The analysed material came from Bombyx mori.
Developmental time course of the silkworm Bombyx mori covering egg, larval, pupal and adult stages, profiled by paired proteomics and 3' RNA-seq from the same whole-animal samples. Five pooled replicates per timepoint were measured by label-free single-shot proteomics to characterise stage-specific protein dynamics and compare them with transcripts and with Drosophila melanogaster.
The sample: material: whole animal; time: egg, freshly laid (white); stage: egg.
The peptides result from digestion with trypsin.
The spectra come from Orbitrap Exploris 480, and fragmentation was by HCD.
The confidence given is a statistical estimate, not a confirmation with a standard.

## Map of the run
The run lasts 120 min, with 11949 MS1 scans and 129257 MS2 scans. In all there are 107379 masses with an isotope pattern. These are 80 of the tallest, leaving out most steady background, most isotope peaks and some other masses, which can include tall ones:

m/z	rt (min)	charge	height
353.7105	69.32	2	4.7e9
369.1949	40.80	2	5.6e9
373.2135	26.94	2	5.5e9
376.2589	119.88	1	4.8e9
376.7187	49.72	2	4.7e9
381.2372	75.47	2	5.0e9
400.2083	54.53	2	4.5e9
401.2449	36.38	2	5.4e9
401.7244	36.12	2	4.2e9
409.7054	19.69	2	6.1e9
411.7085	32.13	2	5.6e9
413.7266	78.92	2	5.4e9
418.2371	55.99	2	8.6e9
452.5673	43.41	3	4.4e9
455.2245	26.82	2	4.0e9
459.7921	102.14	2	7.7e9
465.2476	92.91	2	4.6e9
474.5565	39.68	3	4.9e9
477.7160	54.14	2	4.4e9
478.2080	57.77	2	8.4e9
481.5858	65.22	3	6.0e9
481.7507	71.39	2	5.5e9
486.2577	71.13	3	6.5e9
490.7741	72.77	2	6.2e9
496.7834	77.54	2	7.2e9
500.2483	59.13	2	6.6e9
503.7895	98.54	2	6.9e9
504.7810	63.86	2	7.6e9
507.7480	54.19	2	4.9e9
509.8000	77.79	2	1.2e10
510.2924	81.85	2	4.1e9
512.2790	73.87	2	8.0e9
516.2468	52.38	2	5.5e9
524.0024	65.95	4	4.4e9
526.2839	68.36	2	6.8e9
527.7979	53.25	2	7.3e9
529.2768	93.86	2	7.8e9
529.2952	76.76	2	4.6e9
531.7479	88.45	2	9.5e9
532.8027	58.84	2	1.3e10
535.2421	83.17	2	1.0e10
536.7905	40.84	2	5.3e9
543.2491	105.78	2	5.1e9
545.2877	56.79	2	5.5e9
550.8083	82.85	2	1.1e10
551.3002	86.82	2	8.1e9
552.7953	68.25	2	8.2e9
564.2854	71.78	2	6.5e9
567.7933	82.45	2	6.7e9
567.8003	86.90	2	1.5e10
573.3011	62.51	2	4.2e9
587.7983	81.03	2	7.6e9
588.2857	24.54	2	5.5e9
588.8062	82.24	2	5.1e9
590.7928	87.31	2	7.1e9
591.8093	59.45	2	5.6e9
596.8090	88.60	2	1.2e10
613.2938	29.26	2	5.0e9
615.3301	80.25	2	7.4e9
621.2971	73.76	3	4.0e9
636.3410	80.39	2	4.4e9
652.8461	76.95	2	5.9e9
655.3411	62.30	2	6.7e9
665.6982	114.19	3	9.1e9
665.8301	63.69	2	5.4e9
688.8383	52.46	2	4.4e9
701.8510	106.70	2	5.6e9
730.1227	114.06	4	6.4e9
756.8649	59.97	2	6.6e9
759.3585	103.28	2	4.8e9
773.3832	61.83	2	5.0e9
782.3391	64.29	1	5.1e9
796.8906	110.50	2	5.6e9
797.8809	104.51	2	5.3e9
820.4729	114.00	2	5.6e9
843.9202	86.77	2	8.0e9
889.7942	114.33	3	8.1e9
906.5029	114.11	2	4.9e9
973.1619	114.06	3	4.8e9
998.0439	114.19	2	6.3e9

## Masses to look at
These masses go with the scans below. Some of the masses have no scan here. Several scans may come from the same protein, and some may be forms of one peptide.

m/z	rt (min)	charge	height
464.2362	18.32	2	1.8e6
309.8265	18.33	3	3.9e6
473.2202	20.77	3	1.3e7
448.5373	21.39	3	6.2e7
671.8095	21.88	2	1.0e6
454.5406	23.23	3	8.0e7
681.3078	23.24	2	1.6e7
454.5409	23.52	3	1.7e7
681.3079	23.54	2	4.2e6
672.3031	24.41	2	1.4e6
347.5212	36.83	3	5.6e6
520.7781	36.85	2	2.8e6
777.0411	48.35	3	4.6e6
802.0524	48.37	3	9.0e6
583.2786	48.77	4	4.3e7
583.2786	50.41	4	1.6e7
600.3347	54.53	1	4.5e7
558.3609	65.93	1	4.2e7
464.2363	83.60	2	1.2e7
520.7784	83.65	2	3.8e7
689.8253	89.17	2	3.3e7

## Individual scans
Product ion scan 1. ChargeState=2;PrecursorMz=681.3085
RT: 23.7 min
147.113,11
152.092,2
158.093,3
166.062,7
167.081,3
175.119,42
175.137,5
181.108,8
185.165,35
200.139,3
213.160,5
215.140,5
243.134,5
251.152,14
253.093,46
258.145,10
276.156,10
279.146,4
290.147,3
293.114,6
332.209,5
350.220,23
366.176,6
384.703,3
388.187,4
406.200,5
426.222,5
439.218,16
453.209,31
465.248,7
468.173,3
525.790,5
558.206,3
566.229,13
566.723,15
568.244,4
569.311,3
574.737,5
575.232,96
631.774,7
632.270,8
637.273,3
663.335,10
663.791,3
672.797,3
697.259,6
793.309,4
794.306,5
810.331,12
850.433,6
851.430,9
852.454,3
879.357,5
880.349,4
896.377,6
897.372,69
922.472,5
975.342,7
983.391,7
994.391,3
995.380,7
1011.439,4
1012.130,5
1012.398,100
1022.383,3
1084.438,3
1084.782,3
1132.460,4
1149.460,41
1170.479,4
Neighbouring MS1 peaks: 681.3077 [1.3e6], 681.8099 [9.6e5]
Annotation:
175.119 y1
290.147 y2
453.209 y3
810.331 y6
897.372 y7
1012.398 y8
1149.460 y9
575.232 y9++
631.774 y10++
213.160 b2
350.220 b3
465.248 b4
158.093 y1-NH3
793.309 y6-NH3
879.357 y7-H2O
880.349 y7-NH3
994.391 y8-H2O
995.380 y8-NH3
566.229 y9-H2O++
566.723 y9-NH3++
332.209 b3-H2O
1170.479 b10-NH3
185.165 a2
672.797 prec-NH3++
251.152 internal-IH
253.093 internal-HD
366.176 internal-IHD
Suggested sequence: VIHDSQNN[+0.9840]YDR
Estimated confidence: probable, 95%

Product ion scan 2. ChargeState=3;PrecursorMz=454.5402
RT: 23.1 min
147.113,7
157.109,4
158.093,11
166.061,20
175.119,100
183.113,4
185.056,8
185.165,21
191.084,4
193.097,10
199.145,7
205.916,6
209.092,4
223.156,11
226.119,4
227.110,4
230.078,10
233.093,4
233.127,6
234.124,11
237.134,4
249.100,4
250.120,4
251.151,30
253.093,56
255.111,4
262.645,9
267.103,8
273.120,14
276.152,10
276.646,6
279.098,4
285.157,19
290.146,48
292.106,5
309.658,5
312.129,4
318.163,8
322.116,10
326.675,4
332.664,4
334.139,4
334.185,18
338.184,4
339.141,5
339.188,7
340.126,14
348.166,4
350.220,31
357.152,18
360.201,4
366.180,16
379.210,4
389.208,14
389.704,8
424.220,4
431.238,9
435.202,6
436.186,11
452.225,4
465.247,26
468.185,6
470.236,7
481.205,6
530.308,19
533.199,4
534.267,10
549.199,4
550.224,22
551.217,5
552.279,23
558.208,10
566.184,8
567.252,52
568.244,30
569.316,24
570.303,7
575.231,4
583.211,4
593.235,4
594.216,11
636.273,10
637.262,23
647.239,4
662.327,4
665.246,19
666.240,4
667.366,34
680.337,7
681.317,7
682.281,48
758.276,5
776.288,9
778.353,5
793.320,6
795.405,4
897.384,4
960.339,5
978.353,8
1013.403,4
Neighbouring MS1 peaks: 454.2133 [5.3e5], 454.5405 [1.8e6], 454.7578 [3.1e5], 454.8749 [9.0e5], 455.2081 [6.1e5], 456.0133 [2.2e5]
Same neutral mass as scan 1, in a different charge state. A modification may sit on another residue here, which would move the fragments between the two sites. Shared peaks include scan 1's b3, b4, y1, y2 and y9++.
Annotation:
175.119 y1
290.146 y2
227.110 y3++
567.252 y4
682.281 y5
575.231 y9++
350.220 b3
465.247 b4
233.127 b4++
552.279 b5
276.646 b5++
680.337 b6
157.109 y1-H2O
158.093 y1-NH3
273.120 y2-NH3
435.202 y3-H2O
436.186 y3-NH3
550.224 y4-NH3
665.246 y5-NH3
793.320 y6-NH3
534.267 b5-H2O
662.327 b6-H2O
185.165 a2
223.156 internal-IH-CO
230.078 internal-N[+0.9840]N
251.151 internal-IH
253.093 internal-HD
279.098 internal-YD
322.116 internal-HDS-H2O
340.126 internal-HDS
366.180 internal-IHD
468.185 internal-HDSQ
Suggested sequence: VIHDSQN[+0.9840]NYDR
Estimated confidence: likely, 80%
Close rivals: VIHDSQNN[+0.9840]YDR, unlikely, 15%
Positional isomers that this scan does not fully resolve.

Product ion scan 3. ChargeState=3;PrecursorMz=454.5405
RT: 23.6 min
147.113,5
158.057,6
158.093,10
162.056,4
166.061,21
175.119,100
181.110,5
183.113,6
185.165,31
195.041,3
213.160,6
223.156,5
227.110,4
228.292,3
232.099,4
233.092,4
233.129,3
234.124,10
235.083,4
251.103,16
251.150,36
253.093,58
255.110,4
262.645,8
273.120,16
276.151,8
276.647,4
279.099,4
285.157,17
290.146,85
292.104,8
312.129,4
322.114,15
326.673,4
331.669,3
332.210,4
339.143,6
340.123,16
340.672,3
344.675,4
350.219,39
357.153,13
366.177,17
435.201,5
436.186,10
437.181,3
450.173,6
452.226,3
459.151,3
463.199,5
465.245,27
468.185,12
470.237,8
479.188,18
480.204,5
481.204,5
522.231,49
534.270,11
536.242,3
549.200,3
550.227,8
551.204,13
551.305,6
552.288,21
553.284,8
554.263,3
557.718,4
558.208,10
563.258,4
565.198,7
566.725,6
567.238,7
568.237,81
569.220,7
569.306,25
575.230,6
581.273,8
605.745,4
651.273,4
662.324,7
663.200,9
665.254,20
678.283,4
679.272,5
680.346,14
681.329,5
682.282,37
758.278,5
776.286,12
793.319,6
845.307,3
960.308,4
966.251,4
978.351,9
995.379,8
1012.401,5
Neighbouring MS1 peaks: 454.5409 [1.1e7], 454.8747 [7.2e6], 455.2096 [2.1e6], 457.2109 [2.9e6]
The same neutral mass as scan 1, at another charge and at about the same time. Recurring here: that scan's b2, b3, b4, y1, y2, y8 and y9++.
Annotation:
175.119 y1
290.146 y2
227.110 y3++
568.237 y4
682.282 y5
1012.401 y8
575.230 y9++
213.160 b2
350.219 b3
465.245 b4
233.129 b4++
552.288 b5
276.647 b5++
680.346 b6
340.672 b6++
158.093 y1-NH3
273.120 y2-NH3
435.201 y3-H2O
436.186 y3-NH3
550.227 y4-H2O
551.204 y4-NH3
665.254 y5-NH3
793.319 y6-NH3
995.379 y8-NH3
566.725 y9-NH3++
332.210 b3-H2O
534.270 b5-H2O
662.324 b6-H2O
331.669 b6-H2O++
185.165 a2
223.156 internal-IH-CO
251.103 internal-N[+0.9840]Y-CO
251.150 internal-IH
253.093 internal-HD
279.099 internal-N[+0.9840]Y
366.177 internal-IHD
468.185 internal-HDSQ
Suggested sequence: VIHDSQNN[+0.9840]YDR
Estimated confidence: confident, 98%

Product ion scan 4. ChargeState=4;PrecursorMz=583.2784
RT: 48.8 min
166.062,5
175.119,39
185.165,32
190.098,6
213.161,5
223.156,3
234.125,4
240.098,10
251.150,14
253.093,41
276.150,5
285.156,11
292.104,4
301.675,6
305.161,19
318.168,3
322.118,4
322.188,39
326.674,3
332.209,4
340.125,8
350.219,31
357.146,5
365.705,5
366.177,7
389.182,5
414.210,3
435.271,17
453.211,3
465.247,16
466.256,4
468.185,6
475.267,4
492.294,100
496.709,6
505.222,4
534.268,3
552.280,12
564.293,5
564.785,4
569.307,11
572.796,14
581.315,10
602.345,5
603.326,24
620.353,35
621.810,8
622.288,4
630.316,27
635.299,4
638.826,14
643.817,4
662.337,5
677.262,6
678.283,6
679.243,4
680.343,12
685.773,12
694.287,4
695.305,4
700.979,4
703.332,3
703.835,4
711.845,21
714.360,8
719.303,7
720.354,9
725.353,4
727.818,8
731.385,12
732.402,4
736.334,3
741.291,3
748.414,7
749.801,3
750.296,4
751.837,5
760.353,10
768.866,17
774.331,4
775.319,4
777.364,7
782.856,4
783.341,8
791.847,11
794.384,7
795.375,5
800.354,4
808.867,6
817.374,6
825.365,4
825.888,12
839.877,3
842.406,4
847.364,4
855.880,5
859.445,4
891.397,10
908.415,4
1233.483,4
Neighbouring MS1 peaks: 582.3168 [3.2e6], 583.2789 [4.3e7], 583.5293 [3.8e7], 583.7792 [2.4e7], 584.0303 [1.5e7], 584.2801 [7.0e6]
Annotation:
175.119 y1
322.188 y2
435.271 y3
492.294 y4
620.353 y5
748.414 y6
859.445 y7
572.796 y9++
630.316 y10++
711.845 y11++
768.866 y12++
825.888 y13++
213.161 b2
350.219 b3
465.247 b4
552.280 b5
680.343 b6
794.384 b7
908.415 b8
736.334 b12++
791.847 b13++
855.880 b14++
305.161 y2-NH3
475.267 y4-NH3
603.326 y5-NH3
731.385 y6-NH3
703.332 y11-NH3++
760.353 y12-NH3++
817.374 y13-NH3++
332.209 b3-H2O
534.268 b5-H2O
777.364 b7-NH3
389.182 b7-NH3++
891.397 b8-NH3
727.818 b12-NH3++
783.341 b13-NH3++
847.364 b14-NH3++
185.165 a2
223.156 internal-IH-CO
240.098 internal-Q[-17.0265]Q
251.150 internal-IH
253.093 internal-HD
322.118 internal-HDS-H2O
340.125 internal-HDS
366.177 internal-IHD
453.211 internal-IHDS
468.185 internal-HDSQ
703.835 y11-NH3++ M+1
Suggested sequence: VIHDSQNNYDREQ[-17.0265]QQGLFR
Estimated confidence: unlikely, 35%
Close rivals: VIHDSQNNYDREQQ[-17.0265]QGLFR, unlikely, 30%; VIHDSQNN[-17.0265]YDREQQQGLFR, unlikely, 5%; anything else, unlikely, 30%
Positional isomers that this scan does not fully resolve.

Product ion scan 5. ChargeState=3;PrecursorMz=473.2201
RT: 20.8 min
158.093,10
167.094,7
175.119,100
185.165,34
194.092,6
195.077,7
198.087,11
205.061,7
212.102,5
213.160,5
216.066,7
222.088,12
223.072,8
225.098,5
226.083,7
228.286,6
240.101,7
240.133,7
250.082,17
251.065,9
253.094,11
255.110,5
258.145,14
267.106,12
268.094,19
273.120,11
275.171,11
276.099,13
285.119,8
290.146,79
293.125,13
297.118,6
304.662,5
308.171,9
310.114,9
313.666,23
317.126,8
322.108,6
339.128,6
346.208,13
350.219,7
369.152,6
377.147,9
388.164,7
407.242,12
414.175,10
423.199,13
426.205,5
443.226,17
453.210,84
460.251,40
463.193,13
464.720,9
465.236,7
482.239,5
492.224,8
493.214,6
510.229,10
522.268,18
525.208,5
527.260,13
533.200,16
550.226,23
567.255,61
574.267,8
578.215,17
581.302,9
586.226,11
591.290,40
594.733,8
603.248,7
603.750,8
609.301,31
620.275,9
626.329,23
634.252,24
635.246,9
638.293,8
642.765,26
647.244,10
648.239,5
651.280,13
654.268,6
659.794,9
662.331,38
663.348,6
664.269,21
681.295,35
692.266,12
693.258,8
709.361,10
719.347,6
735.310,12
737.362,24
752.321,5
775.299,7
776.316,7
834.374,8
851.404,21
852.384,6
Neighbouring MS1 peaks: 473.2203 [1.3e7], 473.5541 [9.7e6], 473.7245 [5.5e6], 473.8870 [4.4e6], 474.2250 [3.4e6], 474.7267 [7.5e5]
Compared with scan 1, the neutral mass is about 56.04 Da heavier. Recurring here: that scan's b2, y1, y2 and y3. Moved by the same mass, divided by the ion's charge: scan 1's y9++ to 603.248, y10++ to 659.794.
Annotation:
175.119 y1
290.146 y2
453.210 y3
567.255 y4
681.295 y5
603.248 y9++
659.794 y10++
213.160 b2
407.242 b3
522.268 b4
609.301 b5
737.362 b6
851.404 b7
426.205 b7++
158.093 y1-NH3
273.120 y2-NH3
550.226 y4-NH3
664.269 y5-NH3
594.733 y9-NH3++
651.280 y10-NH3++
591.290 b5-H2O
719.347 b6-H2O
834.374 b7-NH3
185.165 a2
581.302 a5
709.361 a6
308.171 internal-IH[+57.0215]
310.114 internal-H[+57.0215]D
423.199 internal-IH[+57.0215]D
510.229 internal-IH[+57.0215]DS
525.208 internal-H[+57.0215]DSQ
603.750 y9++ M+1
Suggested sequence: VIH[+57.0215]DSQNNYDR
Estimated confidence: likely, 65%
Close rivals: VIHD[+57.0215]SQNNYDR, unlikely, 10%; anything else, unlikely, 25%
Positional isomers that this scan does not fully resolve.

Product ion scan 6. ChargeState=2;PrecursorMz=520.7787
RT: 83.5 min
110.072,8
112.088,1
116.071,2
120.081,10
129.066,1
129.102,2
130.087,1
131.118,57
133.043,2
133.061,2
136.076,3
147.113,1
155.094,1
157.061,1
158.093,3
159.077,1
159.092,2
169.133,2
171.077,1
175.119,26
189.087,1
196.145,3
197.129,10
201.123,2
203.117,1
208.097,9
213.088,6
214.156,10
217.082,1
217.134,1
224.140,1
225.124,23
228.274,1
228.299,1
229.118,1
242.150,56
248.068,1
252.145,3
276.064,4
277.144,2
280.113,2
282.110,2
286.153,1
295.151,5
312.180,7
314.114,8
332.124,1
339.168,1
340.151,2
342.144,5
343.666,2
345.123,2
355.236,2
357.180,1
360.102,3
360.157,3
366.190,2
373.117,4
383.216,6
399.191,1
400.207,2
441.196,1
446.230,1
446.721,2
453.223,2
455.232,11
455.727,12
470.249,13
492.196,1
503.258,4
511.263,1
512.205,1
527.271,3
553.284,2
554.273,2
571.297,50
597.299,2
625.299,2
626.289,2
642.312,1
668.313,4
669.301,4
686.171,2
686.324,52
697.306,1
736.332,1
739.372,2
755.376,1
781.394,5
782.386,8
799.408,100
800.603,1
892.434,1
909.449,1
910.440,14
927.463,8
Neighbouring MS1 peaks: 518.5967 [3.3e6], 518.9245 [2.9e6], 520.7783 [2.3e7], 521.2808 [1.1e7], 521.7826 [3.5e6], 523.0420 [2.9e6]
Annotation:
175.119 y1
312.180 y2
383.216 y3
470.249 y4
571.297 y5
286.153 y5++
686.324 y6
343.666 y6++
799.408 y7
400.207 y7++
927.463 y8
242.150 b2
355.236 b3
158.093 y1-NH3
295.151 y2-NH3
366.190 y3-NH3
453.223 y4-NH3
553.284 y5-H2O
277.144 y5-H2O++
668.313 y6-H2O
669.301 y6-NH3
781.394 y7-H2O
782.386 y7-NH3
909.449 y8-H2O
910.440 y8-NH3
455.232 y8-H2O++
455.727 y8-NH3++
224.140 b2-H2O
225.124 b2-NH3
214.156 a2
159.077 internal-SA
171.077 internal-TS-H2O
189.087 internal-TS
201.123 internal-LD-CO
217.082 internal-DT
229.118 internal-LD
357.180 internal-QLD
110.072 imm. H
112.088 imm. R-NH3
Suggested sequence: LQLDTSAHR
Estimated confidence: confident, 99%

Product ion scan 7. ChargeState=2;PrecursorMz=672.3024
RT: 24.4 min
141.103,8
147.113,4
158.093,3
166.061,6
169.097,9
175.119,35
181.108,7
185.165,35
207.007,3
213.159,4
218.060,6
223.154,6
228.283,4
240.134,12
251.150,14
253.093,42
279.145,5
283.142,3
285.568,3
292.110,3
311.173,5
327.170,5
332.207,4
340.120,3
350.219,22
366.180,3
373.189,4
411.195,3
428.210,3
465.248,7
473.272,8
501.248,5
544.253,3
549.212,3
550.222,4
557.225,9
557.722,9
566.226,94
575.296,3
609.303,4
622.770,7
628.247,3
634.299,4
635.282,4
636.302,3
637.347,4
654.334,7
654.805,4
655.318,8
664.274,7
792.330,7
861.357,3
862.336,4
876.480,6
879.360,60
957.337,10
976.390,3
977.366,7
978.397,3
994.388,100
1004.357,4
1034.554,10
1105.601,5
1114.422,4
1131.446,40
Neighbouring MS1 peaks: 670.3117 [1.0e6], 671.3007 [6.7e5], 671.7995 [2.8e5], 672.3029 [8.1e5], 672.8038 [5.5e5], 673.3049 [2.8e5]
Annotation:
175.119 y1
550.222 y4
664.274 y5
792.330 y6
879.360 y7
994.388 y8
1131.446 y9
566.226 y9++
622.770 y10++
213.159 b2
350.219 b3
465.248 b4
158.093 y1-NH3
861.357 y7-H2O
862.336 y7-NH3
977.366 y8-NH3
1114.422 y9-NH3
557.225 y9-H2O++
332.207 b3-H2O
185.165 a2
223.154 internal-IH-CO
251.150 internal-IH
253.093 internal-HD
366.180 internal-IHD
557.722 y9-H2O++ M+1
Suggested sequence: VIHDSQNN[-17.0265]YDR
Estimated confidence: possible, 45%
Close rivals: VIHDSQN[-17.0265]NYDR, unlikely, 20%; anything else, unlikely, 35%
Positional isomers that this scan does not fully resolve.

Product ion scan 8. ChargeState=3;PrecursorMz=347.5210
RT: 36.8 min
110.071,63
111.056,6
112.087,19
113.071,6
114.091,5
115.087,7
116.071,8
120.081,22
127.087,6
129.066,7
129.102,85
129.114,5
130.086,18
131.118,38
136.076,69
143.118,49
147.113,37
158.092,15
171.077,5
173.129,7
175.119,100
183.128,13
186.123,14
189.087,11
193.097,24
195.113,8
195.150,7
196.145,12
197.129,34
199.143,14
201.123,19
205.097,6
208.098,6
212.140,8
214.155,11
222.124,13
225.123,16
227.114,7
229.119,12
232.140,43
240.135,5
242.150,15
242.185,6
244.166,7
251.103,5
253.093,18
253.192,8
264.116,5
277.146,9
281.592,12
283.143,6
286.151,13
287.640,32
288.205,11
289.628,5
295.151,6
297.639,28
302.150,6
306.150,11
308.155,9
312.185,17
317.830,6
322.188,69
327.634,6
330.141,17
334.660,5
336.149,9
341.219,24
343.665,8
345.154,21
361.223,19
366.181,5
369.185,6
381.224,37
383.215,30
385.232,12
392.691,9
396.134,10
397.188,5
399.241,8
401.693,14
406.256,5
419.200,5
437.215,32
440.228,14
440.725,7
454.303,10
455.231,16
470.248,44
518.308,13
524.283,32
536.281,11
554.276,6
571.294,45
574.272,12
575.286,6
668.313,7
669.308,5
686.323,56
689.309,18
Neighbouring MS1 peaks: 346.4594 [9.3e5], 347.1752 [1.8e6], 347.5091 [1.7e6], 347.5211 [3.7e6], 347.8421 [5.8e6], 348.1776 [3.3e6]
The same neutral mass as scan 6, in a different charge state, but 47 min earlier. Recurring here: that scan's b2, y1, y3, y4, y5, y5++, y6 and y6++.
Annotation:
175.119 y1
383.215 y3
470.248 y4
571.294 y5
286.151 y5++
686.323 y6
343.665 y6++
242.150 b2
158.092 y1-NH3
295.151 y2-NH3
227.114 y4-NH3++
277.146 y5-H2O++
668.313 y6-H2O
334.660 y6-H2O++
455.231 y8-H2O++
225.123 b2-NH3
214.155 a2
110.071 imm. H
112.087 imm. R-NH3
129.114 imm. R
Suggested sequence: LQLDTSAHR
Estimated confidence: confident, 99%

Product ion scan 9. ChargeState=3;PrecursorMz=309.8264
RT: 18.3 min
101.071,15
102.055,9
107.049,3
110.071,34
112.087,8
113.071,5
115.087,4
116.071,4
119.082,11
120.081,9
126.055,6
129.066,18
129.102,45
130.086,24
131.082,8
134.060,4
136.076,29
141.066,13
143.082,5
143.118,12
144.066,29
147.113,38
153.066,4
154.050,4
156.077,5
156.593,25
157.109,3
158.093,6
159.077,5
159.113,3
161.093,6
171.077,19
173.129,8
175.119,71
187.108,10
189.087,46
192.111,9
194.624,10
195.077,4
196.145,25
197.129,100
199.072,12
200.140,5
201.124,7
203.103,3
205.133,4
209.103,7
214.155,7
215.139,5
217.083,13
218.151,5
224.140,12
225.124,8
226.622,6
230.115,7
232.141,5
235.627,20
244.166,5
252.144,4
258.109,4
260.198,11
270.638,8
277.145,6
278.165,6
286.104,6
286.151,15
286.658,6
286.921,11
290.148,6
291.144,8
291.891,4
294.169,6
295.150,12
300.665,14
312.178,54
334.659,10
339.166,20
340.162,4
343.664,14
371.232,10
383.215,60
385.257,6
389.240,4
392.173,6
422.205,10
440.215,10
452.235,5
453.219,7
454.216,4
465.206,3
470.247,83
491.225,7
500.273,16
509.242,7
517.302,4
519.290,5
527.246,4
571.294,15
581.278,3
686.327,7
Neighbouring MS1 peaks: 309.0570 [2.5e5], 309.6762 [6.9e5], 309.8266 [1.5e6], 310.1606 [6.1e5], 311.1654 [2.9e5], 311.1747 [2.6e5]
Relative to scan 8, this peptide measures about 113.08 Da lighter. Recurring here: scan 8's y1, y3, y4, y5, y5++, y6 and y6++.
Annotation:
175.119 y1
312.178 y2
156.593 y2++
383.215 y3
192.111 y3++
470.247 y4
235.627 y4++
571.294 y5
286.151 y5++
686.327 y6
343.664 y6++
157.109 y1-H2O
158.093 y1-NH3
294.169 y2-H2O
295.150 y2-NH3
452.235 y4-H2O
453.219 y4-NH3
226.622 y4-H2O++
277.145 y5-H2O++
334.659 y6-H2O++
224.140 b2-H2O
225.124 b2-NH3
339.166 b3-H2O
440.215 b4-H2O
527.246 b5-H2O
101.071 a1
214.155 a2
131.082 internal-SA-CO
141.066 internal-SA-H2O
159.077 internal-SA
161.093 internal-TS-CO
171.077 internal-TS-H2O
189.087 internal-TS
199.072 internal-DT-H2O
209.103 internal-AH
217.083 internal-DT
110.071 imm. H
112.087 imm. R-NH3
Suggested sequence: QLDTSAHR
Estimated confidence: confident, 99%

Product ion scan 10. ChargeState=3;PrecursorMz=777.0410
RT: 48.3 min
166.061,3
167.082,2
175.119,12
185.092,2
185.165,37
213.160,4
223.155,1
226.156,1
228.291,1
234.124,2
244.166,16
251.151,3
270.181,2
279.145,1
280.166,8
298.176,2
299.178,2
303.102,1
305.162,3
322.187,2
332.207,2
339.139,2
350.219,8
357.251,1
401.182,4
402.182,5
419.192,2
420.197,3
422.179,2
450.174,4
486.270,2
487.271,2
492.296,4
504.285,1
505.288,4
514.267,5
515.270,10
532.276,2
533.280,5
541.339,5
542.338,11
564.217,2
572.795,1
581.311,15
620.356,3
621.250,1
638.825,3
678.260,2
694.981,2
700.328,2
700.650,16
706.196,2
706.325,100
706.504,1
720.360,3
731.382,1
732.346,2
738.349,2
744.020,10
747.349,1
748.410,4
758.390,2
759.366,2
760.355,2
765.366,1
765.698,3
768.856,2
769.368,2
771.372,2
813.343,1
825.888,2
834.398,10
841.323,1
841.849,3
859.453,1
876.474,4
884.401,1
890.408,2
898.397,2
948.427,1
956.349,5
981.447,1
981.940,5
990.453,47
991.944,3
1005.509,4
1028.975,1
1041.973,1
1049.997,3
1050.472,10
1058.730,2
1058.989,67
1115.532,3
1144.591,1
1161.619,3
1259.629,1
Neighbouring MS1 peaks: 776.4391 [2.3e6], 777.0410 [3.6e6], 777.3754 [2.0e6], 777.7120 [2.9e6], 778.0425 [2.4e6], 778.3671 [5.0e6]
Relative to scan 1, this peptide measures about 967.50 Da heavier. Shared peaks include that scan's b2, b3 and y1. Shifted by that mass, divided by the ion's charge: scan 1's y9++ to 1058.989 (y17++ here), y10++ to 1115.532 (y18++ here).
Annotation:
175.119 y1
322.187 y2
492.296 y4
620.356 y5
748.410 y6
876.474 y7
1005.509 y8
1161.619 y9
581.311 y9++
638.825 y10++
720.360 y11++
834.398 y13++
990.453 y16++
1058.989 y17++
706.325 y17+++
1115.532 y18++
744.020 y18+++
213.160 b2
350.219 b3
890.408 b8
305.162 y2-NH3
731.382 y6-NH3
859.453 y7-NH3
1144.591 y9-NH3
572.795 y9-NH3++
1259.629 y10-NH3
768.856 y12-NH3++
825.888 y13-NH3++
981.447 y16-H2O++
981.940 y16-NH3++
1050.472 y17-NH3++
332.207 b3-H2O
185.165 a2
771.372 prec-NH3+++
223.155 internal-IH-CO
251.151 internal-IH
401.182 internal-DRE
450.174 internal-HD[-18.0106]SQ
Suggested sequence: VIHD[-18.0106]SQNNYDREQQQGLFR
Estimated confidence: possible, 55%
Close rivals: VIHDS[-18.0106]QNNYDREQQQGLFR, unlikely, 35%
Positional isomers that this scan does not fully resolve.

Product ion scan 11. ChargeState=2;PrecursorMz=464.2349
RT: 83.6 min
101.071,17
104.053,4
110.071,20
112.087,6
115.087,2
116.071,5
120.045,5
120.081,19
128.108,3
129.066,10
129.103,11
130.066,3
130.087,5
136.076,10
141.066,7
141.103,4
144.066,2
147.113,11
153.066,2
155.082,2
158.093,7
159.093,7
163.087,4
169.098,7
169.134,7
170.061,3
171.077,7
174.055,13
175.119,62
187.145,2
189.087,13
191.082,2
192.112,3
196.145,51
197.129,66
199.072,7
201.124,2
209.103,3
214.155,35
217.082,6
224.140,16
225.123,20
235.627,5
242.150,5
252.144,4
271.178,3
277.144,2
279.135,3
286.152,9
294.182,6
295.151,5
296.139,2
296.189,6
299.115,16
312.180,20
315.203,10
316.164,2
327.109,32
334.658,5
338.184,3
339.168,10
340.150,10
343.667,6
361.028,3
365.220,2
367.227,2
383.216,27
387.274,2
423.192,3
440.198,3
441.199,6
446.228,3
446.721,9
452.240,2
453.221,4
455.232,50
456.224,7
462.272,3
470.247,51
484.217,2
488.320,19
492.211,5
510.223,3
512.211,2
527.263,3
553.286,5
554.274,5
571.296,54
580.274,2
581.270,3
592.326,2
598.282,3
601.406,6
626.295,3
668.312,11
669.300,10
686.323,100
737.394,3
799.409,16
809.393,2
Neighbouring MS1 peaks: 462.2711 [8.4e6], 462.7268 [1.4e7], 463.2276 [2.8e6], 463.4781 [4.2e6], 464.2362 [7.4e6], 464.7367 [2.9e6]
Same neutral mass as scan 9, in a different charge state, but 65 min later. Recurring here: scan 9's y2, y3, y4, y4++, y5, y5++, y6 and y6++.
Annotation:
175.119 y1
312.180 y2
383.216 y3
470.247 y4
235.627 y4++
571.296 y5
286.152 y5++
686.323 y6
343.667 y6++
799.409 y7
242.150 b2
158.093 y1-NH3
295.151 y2-NH3
452.240 y4-H2O
453.221 y4-NH3
553.286 y5-H2O
554.274 y5-NH3
277.144 y5-H2O++
668.312 y6-H2O
669.300 y6-NH3
334.658 y6-H2O++
224.140 b2-H2O
225.123 b2-NH3
339.168 b3-H2O
340.150 b3-NH3
441.199 b4-NH3
598.282 b6-H2O
101.071 a1
214.155 a2
455.232 prec-H2O++
171.077 internal-TS-H2O
189.087 internal-TS
199.072 internal-DT-H2O
209.103 internal-AH
217.082 internal-DT
110.071 imm. H
112.087 imm. R-NH3
Suggested sequence: QLDTSAHR
Estimated confidence: confident, 99%

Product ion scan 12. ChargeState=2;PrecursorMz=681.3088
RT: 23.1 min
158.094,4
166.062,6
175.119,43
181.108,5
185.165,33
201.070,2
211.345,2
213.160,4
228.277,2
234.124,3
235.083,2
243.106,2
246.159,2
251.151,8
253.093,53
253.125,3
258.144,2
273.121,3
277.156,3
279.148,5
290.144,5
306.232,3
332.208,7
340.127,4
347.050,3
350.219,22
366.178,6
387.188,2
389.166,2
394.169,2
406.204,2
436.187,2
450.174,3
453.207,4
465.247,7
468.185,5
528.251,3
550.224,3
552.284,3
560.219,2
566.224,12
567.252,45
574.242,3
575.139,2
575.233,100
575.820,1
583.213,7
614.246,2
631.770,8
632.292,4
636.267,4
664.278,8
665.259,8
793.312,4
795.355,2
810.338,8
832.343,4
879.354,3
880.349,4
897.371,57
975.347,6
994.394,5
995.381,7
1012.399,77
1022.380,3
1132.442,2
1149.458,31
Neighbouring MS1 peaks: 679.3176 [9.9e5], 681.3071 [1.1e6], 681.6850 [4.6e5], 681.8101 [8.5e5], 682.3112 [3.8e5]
The same precursor as scan 1. A modification may sit on another residue here, which would move the fragments between the two sites. Shared peaks include scan 1's y2, y3, y6, y7, y8, y9, y9++ and y10++.
Annotation:
175.119 y1
290.144 y2
453.207 y3
567.252 y4
810.338 y6
897.371 y7
1012.399 y8
1149.458 y9
575.233 y9++
631.770 y10++
213.160 b2
350.219 b3
465.247 b4
552.284 b5
795.355 b7
158.094 y1-NH3
273.121 y2-NH3
436.187 y3-NH3
550.224 y4-NH3
665.259 y5-NH3
793.312 y6-NH3
879.354 y7-H2O
880.349 y7-NH3
994.394 y8-H2O
995.381 y8-NH3
1132.442 y9-NH3
566.224 y9-H2O++
332.208 b3-H2O
185.165 a2
251.151 internal-IH
253.093 internal-HD
340.127 internal-HDS
366.178 internal-IHD
468.185 internal-HDSQ
Suggested sequence: VIHDSQN[+0.9840]NYDR
Estimated confidence: confident, 98%

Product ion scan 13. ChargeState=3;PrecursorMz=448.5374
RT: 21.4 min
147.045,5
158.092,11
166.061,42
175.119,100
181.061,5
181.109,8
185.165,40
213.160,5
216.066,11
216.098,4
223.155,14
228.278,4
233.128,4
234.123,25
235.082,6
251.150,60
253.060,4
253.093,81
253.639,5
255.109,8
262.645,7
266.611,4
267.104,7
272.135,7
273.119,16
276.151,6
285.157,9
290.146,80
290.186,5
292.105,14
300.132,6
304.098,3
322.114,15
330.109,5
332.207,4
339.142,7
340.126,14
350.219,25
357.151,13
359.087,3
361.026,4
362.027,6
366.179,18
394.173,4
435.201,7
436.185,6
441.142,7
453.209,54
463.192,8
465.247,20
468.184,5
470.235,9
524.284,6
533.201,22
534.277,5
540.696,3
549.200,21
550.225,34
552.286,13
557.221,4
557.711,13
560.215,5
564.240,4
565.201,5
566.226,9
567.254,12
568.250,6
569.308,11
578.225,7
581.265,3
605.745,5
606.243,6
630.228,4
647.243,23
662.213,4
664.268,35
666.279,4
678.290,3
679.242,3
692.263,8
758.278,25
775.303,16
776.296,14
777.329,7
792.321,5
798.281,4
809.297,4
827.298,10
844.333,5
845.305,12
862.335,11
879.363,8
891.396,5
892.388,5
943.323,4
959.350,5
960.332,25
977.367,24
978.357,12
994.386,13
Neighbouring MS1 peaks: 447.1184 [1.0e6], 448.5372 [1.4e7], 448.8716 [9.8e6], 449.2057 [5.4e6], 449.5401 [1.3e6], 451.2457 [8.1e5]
Compared with scan 3, this peptide measures about 18.01 Da lighter. Shared peaks include scan 3's b2, b3, b4, b4++, y1 and y2. Shifted by that mass, divided by the ion's charge: scan 3's y4 to 550.225, y5 to 664.268, y8 to 994.386, y9++ to 566.226.
Annotation:
175.119 y1
290.146 y2
453.209 y3
550.225 y4
664.268 y5
792.321 y6
879.363 y7
994.386 y8
566.226 y9++
213.160 b2
350.219 b3
465.247 b4
233.128 b4++
891.396 b8
158.092 y1-NH3
272.135 y2-H2O
273.119 y2-NH3
435.201 y3-H2O
436.185 y3-NH3
533.201 y4-NH3
266.611 y4-H2O++
267.104 y4-NH3++
647.243 y5-NH3
775.303 y6-NH3
862.335 y7-NH3
977.367 y8-NH3
557.221 y9-H2O++
557.711 y9-NH3++
332.207 b3-H2O
185.165 a2
216.098 internal-SQ
223.155 internal-IH-CO
251.150 internal-IH
253.093 internal-HD
322.114 internal-HDS-H2O
340.126 internal-HDS
366.179 internal-IHD
468.184 internal-HDSQ
Suggested sequence: VIHDSQNN[-17.0265]YDR
Estimated confidence: possible, 50%
Close rivals: VIHDSQN[-17.0265]NYDR, unlikely, 25%; anything else, unlikely, 25%
Positional isomers that this scan does not fully resolve.

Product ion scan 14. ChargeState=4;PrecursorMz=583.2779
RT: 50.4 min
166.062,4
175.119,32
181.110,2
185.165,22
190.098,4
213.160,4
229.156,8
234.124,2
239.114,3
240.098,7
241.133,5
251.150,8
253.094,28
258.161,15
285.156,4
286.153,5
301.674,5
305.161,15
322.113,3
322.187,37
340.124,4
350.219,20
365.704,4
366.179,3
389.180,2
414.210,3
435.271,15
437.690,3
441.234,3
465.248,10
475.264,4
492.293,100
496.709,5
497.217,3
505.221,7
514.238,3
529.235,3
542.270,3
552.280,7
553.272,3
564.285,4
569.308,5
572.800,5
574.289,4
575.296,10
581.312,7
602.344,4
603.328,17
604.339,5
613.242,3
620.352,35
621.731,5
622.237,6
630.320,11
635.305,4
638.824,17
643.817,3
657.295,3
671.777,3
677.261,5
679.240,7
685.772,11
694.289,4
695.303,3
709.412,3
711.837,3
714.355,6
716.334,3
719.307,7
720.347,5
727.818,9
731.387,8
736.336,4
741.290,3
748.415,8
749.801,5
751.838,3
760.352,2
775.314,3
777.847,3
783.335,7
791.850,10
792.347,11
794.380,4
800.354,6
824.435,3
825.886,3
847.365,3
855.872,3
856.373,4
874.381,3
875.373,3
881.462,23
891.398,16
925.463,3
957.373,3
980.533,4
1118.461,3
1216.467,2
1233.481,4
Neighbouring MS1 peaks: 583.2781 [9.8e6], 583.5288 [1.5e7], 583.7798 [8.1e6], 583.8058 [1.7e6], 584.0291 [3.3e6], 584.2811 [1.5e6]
Annotation:
175.119 y1
322.187 y2
435.271 y3
492.293 y4
620.352 y5
748.415 y6
581.312 y9++
638.824 y10++
825.886 y13++
213.160 b2
350.219 b3
465.248 b4
552.280 b5
794.380 b7
891.398 b8
727.818 b12++
791.850 b13++
855.872 b14++
305.161 y2-NH3
475.264 y4-NH3
603.328 y5-NH3
731.387 y6-NH3
572.800 y9-NH3++
711.837 y11-NH3++
760.352 y12-NH3++
389.180 b7-NH3++
437.690 b8-NH3++
719.307 b12-NH3++
783.335 b13-NH3++
847.365 b14-NH3++
185.165 a2
251.150 internal-IH
253.094 internal-HD
286.153 internal-RE
322.113 internal-HDS-H2O
340.124 internal-HDS
366.179 internal-IHD
414.210 internal-REQ
529.235 internal-DREQ
542.270 internal-REQQ
792.347 b13++ M+1
856.373 b14++ M+1
Suggested sequence: VIHDSQNN[-17.0265]YDREQQQGLFR
Estimated confidence: possible, 45%
Close rivals: VIHDSQN[-17.0265]NYDREQQQGLFR, unlikely, 25%; anything else, unlikely, 30%
Positional isomers that this scan does not fully resolve.

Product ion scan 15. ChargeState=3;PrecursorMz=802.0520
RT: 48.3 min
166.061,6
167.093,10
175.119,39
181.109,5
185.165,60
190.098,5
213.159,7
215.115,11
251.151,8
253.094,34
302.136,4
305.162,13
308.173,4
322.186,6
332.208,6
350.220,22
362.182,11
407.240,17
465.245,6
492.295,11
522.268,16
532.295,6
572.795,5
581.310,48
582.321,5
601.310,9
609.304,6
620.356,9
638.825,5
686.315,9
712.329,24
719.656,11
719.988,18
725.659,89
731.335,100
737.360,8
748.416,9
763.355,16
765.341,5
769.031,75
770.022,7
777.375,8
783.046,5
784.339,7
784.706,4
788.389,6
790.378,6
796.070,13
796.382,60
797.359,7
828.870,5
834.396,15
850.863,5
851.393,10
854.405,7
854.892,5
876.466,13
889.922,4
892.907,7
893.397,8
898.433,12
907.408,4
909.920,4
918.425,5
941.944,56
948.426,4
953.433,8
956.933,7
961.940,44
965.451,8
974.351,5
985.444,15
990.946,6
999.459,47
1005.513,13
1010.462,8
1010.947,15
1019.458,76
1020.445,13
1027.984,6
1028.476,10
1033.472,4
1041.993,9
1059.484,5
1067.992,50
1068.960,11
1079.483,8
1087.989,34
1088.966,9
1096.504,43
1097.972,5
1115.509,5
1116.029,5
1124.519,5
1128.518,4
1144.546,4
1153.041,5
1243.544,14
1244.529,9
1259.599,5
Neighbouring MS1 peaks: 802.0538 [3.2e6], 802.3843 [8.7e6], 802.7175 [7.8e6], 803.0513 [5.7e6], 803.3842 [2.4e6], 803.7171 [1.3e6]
Relative to scan 12, this peptide measures about 1042.53 Da heavier. The peaks in common include that scan's b2 and y1. Moved by the same mass, divided by the ion's charge: scan 12's y9++ to 1096.504 (y17++ here), y10++ to 1153.041 (y18++ here).
Annotation:
175.119 y1
322.186 y2
492.295 y4
620.356 y5
748.416 y6
876.466 y7
1005.513 y8
581.310 y9++
638.825 y10++
777.375 y12++
834.396 y13++
898.433 y14++
941.944 y15++
999.459 y16++
1096.504 y17++
731.335 y17+++
1153.041 y18++
769.031 y18+++
213.159 b2
407.240 b3
522.268 b4
609.304 b5
737.360 b6
851.393 b7
965.451 b8
1128.518 b9
1243.544 b10
828.870 b13++
892.907 b14++
956.933 b15++
985.444 b16++
1041.993 b17++
1115.509 b18++
305.162 y2-NH3
572.795 y9-NH3++
1259.599 y10-NH3
889.922 y14-NH3++
990.946 y16-NH3++
1087.989 y17-NH3++
1144.546 y18-NH3++
948.426 b8-NH3
1033.472 b17-NH3++
185.165 a2
796.382 prec-NH3+++
308.173 internal-IH[+57.0215]
Suggested sequence: VIH[+57.0215]DSQNNYDREQQQGLFR
Estimated confidence: likely, 70%
Close rivals: anything else, unlikely, 30%

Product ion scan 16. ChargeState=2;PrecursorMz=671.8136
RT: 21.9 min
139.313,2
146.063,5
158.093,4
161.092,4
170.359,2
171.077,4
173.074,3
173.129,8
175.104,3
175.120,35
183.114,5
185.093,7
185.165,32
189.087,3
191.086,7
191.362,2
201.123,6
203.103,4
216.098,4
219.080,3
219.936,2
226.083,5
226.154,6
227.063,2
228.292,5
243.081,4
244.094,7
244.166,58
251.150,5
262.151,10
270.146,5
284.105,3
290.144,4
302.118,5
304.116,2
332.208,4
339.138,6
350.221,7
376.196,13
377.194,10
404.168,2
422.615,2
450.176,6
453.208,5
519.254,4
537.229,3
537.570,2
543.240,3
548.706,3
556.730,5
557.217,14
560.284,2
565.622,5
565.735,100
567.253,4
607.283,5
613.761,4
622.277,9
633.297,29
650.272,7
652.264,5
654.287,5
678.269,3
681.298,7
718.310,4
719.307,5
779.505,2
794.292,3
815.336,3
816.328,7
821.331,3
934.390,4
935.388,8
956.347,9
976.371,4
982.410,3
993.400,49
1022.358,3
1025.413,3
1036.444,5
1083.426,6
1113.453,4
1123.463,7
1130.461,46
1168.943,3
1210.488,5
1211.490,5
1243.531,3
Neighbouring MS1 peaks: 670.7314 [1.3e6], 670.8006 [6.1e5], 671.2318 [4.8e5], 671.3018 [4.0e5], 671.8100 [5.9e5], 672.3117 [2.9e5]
Annotation:
175.120 y1
290.144 y2
453.208 y3
567.253 y4
681.298 y5
993.400 y8
1130.461 y9
565.735 y9++
1243.531 y10
622.277 y10++
350.221 b3
158.093 y1-NH3
976.371 y8-NH3
1113.453 y9-NH3
556.730 y9-H2O++
557.217 y9-NH3++
613.761 y10-NH3++
332.208 b3-H2O
1036.444 b9-NH3
185.165 a2
216.098 internal-SQ
251.150 internal-IH
450.176 internal-HD[-18.0106]SQ
Suggested sequence: VIHD[-18.0106]SQNNYDR
Estimated confidence: possible, 50%
Close rivals: VIHDS[-18.0106]QNNYDR, possible, 40%
Positional isomers that this scan does not fully resolve.

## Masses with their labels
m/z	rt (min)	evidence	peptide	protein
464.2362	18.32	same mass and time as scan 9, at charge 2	QLDTSAHR	VG
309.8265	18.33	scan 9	QLDTSAHR	VG
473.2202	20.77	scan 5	VIH[+57.0215]DSQNNYDR (uncertain)	VG, if the peptide is right
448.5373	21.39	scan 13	VIHDSQNN[-17.0265]YDR (uncertain)	VG, if the peptide is right
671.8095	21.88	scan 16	VIHD[-18.0106]SQNNYDR (site uncertain)	VG
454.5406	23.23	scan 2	VIHDSQN[+0.9840]NYDR (site uncertain)	VG
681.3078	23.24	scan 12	VIHDSQN[+0.9840]NYDR	VG
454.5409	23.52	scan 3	VIHDSQNN[+0.9840]YDR	VG
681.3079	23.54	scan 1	VIHDSQNN[+0.9840]YDR	VG
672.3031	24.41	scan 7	VIHDSQNN[-17.0265]YDR (only a guess)	VG, if the peptide is right
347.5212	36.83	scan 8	LQLDTSAHR	VG
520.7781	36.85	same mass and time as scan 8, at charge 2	LQLDTSAHR	VG
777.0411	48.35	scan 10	VIHD[-18.0106]SQNNYDREQQQGLFR (site uncertain)	VG
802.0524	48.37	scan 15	VIH[+57.0215]DSQNNYDREQQQGLFR (uncertain)	VG, if the peptide is right
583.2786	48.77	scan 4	VIHDSQNNYDREQ[-17.0265]QQGLFR (only a guess)	VG, if the peptide is right
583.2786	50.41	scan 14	VIHDSQNN[-17.0265]YDREQQQGLFR (only a guess)	VG, if the peptide is right
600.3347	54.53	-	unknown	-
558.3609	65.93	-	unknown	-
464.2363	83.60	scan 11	QLDTSAHR	VG
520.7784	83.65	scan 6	LQLDTSAHR	VG
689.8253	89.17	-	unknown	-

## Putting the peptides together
- Scans 1, 2, 3, 6, 8, 9, 10, 11, 12 and 16: 4 peptides of Vitellogenin (VG, Q27309). These scans cover residues 147-174 of its 1782 residues. Scans 4, 5, 7, 13, 14 and 15 may belong here too.